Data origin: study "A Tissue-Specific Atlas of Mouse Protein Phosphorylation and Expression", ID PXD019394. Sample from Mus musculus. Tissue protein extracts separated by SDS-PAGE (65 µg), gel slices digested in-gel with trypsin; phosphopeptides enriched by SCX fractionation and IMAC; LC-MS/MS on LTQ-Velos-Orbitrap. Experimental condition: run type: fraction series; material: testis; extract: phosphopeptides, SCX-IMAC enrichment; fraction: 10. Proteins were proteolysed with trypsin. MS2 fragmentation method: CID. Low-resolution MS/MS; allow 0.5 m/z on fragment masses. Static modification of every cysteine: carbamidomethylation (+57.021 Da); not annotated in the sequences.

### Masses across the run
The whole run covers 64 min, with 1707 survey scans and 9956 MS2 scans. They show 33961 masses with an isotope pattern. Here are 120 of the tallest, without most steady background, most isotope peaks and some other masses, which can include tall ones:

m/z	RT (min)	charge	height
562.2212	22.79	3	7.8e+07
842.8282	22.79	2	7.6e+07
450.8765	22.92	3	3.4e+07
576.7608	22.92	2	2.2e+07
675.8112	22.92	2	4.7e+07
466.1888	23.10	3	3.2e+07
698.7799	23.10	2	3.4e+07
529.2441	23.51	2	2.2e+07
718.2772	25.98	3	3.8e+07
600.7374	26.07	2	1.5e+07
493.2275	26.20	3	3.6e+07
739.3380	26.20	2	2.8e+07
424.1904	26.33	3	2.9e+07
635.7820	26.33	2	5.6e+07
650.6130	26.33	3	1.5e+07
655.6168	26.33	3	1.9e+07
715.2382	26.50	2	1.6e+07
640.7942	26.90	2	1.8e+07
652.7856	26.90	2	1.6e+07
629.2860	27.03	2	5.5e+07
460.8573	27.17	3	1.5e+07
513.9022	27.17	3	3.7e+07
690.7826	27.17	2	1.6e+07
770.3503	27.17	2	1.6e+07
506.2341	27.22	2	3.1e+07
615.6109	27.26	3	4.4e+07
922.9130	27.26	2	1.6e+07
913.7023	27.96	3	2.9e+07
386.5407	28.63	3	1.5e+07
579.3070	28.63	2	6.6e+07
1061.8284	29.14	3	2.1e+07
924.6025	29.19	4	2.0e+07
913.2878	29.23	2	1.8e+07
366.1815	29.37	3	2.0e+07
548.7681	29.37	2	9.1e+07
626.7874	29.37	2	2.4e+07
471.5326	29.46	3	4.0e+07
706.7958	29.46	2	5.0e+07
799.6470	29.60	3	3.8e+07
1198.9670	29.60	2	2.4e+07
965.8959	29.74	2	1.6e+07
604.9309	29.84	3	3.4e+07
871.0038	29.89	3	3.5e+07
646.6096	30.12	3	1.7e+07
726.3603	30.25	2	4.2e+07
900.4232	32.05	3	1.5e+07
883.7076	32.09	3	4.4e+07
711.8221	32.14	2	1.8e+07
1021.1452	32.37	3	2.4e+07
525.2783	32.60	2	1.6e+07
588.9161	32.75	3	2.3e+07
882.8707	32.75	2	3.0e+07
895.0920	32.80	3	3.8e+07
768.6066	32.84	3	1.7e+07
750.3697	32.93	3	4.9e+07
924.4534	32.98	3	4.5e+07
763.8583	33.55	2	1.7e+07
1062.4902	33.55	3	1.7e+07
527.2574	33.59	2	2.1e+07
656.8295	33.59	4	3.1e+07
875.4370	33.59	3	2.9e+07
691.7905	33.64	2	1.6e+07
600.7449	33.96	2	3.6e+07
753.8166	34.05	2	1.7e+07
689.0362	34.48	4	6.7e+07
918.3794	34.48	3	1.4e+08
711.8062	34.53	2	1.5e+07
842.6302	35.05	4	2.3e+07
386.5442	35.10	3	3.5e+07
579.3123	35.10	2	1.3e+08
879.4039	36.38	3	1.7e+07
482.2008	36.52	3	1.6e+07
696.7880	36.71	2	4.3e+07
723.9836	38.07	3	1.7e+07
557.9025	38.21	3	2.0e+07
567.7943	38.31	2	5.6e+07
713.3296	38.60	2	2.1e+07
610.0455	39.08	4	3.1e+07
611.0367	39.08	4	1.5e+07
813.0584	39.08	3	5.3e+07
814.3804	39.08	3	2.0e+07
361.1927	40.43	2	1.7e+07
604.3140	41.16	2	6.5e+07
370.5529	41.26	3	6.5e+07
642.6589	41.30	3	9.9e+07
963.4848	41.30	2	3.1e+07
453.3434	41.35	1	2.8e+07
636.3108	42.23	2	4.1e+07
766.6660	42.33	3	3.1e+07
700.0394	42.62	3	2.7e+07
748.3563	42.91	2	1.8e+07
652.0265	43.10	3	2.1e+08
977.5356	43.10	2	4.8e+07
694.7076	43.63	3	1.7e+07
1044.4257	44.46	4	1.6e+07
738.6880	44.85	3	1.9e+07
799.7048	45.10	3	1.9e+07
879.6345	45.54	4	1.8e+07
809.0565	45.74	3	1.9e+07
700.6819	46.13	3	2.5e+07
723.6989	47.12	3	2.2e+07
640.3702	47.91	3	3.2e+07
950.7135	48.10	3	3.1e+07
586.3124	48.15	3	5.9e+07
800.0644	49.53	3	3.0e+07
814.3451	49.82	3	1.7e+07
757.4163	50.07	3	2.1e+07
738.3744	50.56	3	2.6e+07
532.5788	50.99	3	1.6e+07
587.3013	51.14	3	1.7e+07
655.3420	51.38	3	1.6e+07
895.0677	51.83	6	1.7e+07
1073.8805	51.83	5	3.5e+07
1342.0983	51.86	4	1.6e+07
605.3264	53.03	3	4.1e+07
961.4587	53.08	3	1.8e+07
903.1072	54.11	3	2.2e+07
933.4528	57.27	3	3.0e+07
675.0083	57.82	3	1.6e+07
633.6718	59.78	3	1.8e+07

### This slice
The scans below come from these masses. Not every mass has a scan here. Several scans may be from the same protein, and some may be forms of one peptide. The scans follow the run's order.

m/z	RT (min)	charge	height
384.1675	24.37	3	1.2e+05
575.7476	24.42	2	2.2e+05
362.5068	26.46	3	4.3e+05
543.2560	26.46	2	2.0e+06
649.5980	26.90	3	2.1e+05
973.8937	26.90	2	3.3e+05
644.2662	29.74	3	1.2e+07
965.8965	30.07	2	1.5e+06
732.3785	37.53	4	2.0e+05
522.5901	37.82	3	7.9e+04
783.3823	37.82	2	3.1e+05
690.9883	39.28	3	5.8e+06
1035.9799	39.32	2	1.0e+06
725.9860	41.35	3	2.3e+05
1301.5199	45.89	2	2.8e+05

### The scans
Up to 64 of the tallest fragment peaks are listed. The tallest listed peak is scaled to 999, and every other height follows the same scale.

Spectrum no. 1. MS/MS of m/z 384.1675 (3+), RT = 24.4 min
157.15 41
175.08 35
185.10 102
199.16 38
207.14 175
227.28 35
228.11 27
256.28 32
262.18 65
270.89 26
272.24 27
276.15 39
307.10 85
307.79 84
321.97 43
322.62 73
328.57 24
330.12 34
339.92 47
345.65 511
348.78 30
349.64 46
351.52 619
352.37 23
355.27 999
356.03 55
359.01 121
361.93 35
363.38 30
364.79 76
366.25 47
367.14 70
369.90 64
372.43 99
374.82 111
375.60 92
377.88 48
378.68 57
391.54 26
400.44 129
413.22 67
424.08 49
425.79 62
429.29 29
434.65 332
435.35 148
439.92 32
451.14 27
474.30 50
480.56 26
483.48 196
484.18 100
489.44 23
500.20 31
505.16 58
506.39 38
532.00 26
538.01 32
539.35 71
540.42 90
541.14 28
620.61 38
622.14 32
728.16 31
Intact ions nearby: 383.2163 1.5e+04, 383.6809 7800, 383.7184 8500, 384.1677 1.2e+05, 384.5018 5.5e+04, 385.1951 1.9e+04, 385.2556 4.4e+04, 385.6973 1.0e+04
Assigned peaks: 355.27 = y9^3, 351.52 = parent-98^3, 434.65 = y8-98^2, 207.14 = y3^2, 400.44 = y7^2, 185.10 = b2, 484.18 = y8^2, 307.10 = y5^2, 413.22 = y3, 276.15 = y2, 175.08 = y1
Match: SPS(+79.97)ADSIHTR
Estimated confidence: 0.95
Source protein: Phosphatidylinositide phosphatase SAC2 (Inpp5f, Q8CDA1)

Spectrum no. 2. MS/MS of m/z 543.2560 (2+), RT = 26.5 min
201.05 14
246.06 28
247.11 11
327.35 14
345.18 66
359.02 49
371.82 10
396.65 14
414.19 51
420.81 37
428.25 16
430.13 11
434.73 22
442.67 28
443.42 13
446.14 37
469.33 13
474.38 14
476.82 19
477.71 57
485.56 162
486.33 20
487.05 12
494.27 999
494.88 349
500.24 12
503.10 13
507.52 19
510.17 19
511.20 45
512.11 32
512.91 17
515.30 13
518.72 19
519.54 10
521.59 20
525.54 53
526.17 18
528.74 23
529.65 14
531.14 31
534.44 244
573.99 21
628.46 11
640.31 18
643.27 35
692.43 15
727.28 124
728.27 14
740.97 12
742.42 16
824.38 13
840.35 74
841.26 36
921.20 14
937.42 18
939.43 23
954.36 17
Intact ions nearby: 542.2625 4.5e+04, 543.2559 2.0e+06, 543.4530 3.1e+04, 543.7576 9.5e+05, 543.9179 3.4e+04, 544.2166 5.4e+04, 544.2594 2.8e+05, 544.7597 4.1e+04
Assigned peaks: 494.27 = parent-98^2, 534.44 = parent-18^2, 727.28 = y6, 840.35 = y7, 345.18 = y3, 477.71 = y8^2, 414.19 = y4-98, 359.02 = b3, 420.81 = y7^2, 446.14 = b4, 643.27 = b6-98, 246.06 = b2, 939.43 = b8, 742.42 = y7-98, 728.27 = y6 M+1
Match: MNLSKS(+79.97)PTK
Estimated confidence: 0.99
Source protein: DBIRD complex subunit ZNF326 (Znf326, O88291)

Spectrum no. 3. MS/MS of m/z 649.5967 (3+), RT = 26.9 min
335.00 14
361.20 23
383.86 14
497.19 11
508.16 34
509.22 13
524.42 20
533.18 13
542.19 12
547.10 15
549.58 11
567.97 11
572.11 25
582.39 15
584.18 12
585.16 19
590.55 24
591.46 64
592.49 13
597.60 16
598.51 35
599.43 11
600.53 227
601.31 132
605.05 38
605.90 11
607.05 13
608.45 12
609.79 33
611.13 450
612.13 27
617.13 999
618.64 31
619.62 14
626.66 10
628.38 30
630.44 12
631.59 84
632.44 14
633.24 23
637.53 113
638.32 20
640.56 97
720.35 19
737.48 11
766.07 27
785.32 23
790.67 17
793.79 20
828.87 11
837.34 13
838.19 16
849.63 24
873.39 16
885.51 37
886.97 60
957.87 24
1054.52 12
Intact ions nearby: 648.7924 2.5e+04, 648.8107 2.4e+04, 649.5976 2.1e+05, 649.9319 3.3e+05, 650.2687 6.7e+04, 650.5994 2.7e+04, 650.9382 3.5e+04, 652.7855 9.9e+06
Assigned peaks: 617.13 = parent-98^3, 637.53 = y5, 591.46 = b10^2, 885.51 = b8, 508.16 = y4, 361.20 = y3, 793.79 = b13^2, 509.22 = y4 M+1
Match: RVIENTDGS(+79.97)EEEM(+15.99)DAR
Estimated confidence: 0.95
Source protein: Myosin-11 (Myh11, O08638)

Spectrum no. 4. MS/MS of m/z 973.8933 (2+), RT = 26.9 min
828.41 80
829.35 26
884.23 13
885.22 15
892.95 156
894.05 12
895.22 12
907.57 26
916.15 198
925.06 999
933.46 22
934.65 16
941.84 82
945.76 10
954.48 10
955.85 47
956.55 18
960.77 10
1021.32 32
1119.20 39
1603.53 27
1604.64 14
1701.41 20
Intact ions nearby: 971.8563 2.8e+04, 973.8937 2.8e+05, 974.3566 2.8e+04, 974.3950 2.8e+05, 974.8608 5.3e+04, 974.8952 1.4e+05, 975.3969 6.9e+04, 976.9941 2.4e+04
Assigned peaks: 925.06 = parent-98^2, 828.41 = b7, 1119.20 = y9, 1021.32 = y9-98, 1603.53 = b14-98, 829.35 = b7 M+1, 1701.41 = b14, 885.22 = b8, 1604.64 = b14-98 M+1, 954.48 = b9-98
Match: RVIENTDGS(+79.97)EEEM(+15.99)DAR
Estimated confidence: 0.90
Source protein: Myosin-11 (Myh11, O08638)

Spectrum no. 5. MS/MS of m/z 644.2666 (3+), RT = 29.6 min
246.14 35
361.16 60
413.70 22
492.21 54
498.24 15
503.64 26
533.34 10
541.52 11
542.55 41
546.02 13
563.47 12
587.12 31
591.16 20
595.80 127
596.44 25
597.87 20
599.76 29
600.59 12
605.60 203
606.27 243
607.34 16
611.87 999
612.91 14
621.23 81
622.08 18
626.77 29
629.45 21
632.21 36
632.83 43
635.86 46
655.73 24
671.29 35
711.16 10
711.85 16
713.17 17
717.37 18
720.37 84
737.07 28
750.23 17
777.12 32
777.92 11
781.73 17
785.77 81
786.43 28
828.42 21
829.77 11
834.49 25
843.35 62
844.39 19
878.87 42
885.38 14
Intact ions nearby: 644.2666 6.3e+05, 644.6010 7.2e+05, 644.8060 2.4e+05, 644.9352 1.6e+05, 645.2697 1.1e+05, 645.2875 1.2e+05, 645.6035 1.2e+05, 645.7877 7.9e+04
Relative to scan 3, the neutral mass is about 15.99 Da lighter. The peaks in common include that scan's b8 and y3. Moved by the same mass, divided by the ion's charge: scan 3's b13^2 to 785.77, y4 to 492.21, y5 to 621.23.
Assigned peaks: 611.87 = parent-98^3, 720.37 = b12^2, 621.23 = y5, 785.77 = b13^2, 843.35 = b14^2, 361.16 = y3, 492.21 = y4, 671.29 = b12-98^2, 246.14 = y2, 737.07 = b13-98^2, 655.73 = b11^2, 828.42 = b7, 622.08 = y5 M+1, 885.38 = b8
Match: RVIENTDGS(+79.97)EEEMDAR
Estimated confidence: 0.98
Source protein: Myosin-11 (Myh11, O08638)

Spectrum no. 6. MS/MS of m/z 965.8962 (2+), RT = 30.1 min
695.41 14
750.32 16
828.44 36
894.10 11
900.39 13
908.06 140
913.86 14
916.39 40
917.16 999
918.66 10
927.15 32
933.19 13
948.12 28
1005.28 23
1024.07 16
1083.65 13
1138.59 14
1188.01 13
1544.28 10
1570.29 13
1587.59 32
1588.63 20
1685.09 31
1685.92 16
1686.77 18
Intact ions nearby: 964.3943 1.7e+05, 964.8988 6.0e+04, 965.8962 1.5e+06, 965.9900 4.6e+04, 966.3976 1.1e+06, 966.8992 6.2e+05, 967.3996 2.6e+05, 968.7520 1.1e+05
Assigned peaks: 917.16 = parent-98^2, 828.44 = b7, 1587.59 = b14-98, 1005.28 = y9-98, 1588.63 = b14-98 M+1, 750.32 = y6, 1083.65 = b10-98
Match: RVIENTDGS(+79.97)EEEMDAR
Estimated confidence: 0.65
Lower-ranked matches: RVIENT(+79.97)DGSEEEMDAR (0.20)
Too few site-determining ions to place the modification firmly.
Source protein: Myosin-11 (Myh11, O08638)

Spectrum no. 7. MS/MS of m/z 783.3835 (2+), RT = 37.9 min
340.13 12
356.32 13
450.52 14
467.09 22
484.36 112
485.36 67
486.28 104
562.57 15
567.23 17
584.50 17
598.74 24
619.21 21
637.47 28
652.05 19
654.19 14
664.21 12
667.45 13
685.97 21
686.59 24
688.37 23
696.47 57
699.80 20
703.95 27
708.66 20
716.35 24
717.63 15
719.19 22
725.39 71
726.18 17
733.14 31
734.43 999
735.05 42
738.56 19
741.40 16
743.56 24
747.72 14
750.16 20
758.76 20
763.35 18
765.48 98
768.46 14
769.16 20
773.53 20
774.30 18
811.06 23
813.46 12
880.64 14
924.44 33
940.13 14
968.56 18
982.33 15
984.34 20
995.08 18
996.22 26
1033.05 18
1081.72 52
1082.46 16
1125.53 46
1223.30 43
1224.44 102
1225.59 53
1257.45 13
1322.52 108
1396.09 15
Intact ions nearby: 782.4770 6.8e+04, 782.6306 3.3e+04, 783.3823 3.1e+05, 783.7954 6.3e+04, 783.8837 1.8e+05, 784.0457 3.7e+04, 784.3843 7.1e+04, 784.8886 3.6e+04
Assigned peaks: 734.43 = parent-98^2, 484.36 = b4, 1322.52 = b12, 1224.44 = b12-98, 1225.59 = b12-98 M+1, 1125.53 = b11-98, 686.59 = b6, 743.56 = b7
Match: RLVDSDGS(+79.97)LAEVPK
Estimated confidence: 0.95
Source protein: Metalloreductase STEAP3 (Steap3, Q8CI59)

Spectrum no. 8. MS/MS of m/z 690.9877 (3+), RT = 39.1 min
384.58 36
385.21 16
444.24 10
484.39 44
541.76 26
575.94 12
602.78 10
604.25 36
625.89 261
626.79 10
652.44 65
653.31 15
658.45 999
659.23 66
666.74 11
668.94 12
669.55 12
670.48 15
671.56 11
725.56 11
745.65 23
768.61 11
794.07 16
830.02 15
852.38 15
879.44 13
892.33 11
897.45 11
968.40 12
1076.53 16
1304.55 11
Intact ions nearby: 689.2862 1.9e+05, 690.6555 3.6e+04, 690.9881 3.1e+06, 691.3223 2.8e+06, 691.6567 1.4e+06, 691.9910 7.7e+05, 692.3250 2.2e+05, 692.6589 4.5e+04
Assigned peaks: 658.45 = parent-98^3, 484.39 = b4, 541.76 = y10^2, 745.65 = y14-98^2, 1076.53 = b10-98, 1304.55 = b12-98
Match: RLVDS(+79.97)DGS(+79.97)LAEVPKEAPK
Estimated confidence: 0.99
Source protein: Metalloreductase STEAP3 (Steap3, Q8CI59)

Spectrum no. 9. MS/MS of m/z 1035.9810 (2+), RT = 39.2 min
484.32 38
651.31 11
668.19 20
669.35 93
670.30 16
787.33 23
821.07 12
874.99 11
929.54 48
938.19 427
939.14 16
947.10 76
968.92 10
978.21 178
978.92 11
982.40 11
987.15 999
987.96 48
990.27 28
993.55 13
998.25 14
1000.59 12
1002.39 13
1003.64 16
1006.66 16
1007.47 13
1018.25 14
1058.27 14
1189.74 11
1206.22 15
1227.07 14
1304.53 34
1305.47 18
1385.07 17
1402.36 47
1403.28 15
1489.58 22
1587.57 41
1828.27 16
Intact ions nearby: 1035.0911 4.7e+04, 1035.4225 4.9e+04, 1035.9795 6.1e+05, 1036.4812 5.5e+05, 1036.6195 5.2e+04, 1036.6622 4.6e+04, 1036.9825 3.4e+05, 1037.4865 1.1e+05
Assigned peaks: 987.15 = parent-98^2, 669.35 = y6, 1587.57 = y14, 484.32 = b4, 1304.53 = b12-98, 990.27 = b8, 1489.58 = y14-98, 668.19 = b6-98, 1305.47 = b12-98 M+1, 670.30 = y6 M+1
Match: RLVDS(+79.97)DGS(+79.97)LAEVPKEAPK
Estimated confidence: 0.90
Source protein: Metalloreductase STEAP3 (Steap3, Q8CI59)

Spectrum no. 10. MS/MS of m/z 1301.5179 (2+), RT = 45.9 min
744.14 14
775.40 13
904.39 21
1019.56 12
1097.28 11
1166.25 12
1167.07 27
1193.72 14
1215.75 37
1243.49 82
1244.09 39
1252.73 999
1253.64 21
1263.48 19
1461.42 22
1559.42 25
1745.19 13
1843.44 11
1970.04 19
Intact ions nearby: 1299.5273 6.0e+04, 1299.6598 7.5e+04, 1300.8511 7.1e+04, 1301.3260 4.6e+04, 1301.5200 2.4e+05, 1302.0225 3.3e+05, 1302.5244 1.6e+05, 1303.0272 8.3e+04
Assigned peaks: 1252.73 = parent-98^2, 1215.75 = y20^2, 1559.42 = y12, 1461.42 = y12-98, 904.39 = y7, 1263.48 = y10, 775.40 = y6, 1019.56 = y8
Match: GDSIEEILADS(+79.97)EDEDEEEERGR
Estimated confidence: 0.80
Lower-ranked matches: GDS(+79.97)IEEILADSEDEDEEEERGR (0.10)
Too few site-determining ions to place the modification firmly.
Source protein: RRP12-like protein (Rrp12, Q6P5B0)

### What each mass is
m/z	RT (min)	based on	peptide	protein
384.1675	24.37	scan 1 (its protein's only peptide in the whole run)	SPS(+79.97)ADSIHTR	Inpp5f (rests on one peptide)
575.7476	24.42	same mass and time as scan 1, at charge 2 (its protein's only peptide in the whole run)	SPS(+79.97)ADSIHTR	Inpp5f (rests on one peptide)
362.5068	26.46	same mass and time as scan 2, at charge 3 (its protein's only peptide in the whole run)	MNLSKS(+79.97)PTK	Znf326 (rests on one peptide)
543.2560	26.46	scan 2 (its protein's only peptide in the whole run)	MNLSKS(+79.97)PTK	Znf326 (rests on one peptide)
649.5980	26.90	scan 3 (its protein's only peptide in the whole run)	RVIENTDGS(+79.97)EEEM(+15.99)DAR	Myh11 (rests on one peptide)
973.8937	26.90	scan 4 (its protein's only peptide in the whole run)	RVIENTDGS(+79.97)EEEM(+15.99)DAR	Myh11 (rests on one peptide)
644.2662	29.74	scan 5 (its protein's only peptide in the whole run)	RVIENTDGS(+79.97)EEEMDAR	Myh11 (rests on one peptide)
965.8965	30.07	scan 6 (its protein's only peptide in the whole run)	RVIENTDGS(+79.97)EEEMDAR (site uncertain)	Myh11 (rests on one peptide)
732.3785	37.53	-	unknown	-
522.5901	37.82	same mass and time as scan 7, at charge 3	RLVDSDGS(+79.97)LAEVPK	Steap3
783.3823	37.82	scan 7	RLVDSDGS(+79.97)LAEVPK	Steap3
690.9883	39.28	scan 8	RLVDS(+79.97)DGS(+79.97)LAEVPKEAPK	Steap3
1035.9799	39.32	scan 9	RLVDS(+79.97)DGS(+79.97)LAEVPKEAPK	Steap3
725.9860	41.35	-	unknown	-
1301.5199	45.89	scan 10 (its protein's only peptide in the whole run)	GDSIEEILADS(+79.97)EDEDEEEERGR (site uncertain)	Rrp12 (rests on one peptide)

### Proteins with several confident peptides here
- Scans 7, 8 and 9: 2 peptides of Metalloreductase STEAP3 (Steap3, Q8CI59). These scans cover residues 13-30 of its 488 residues.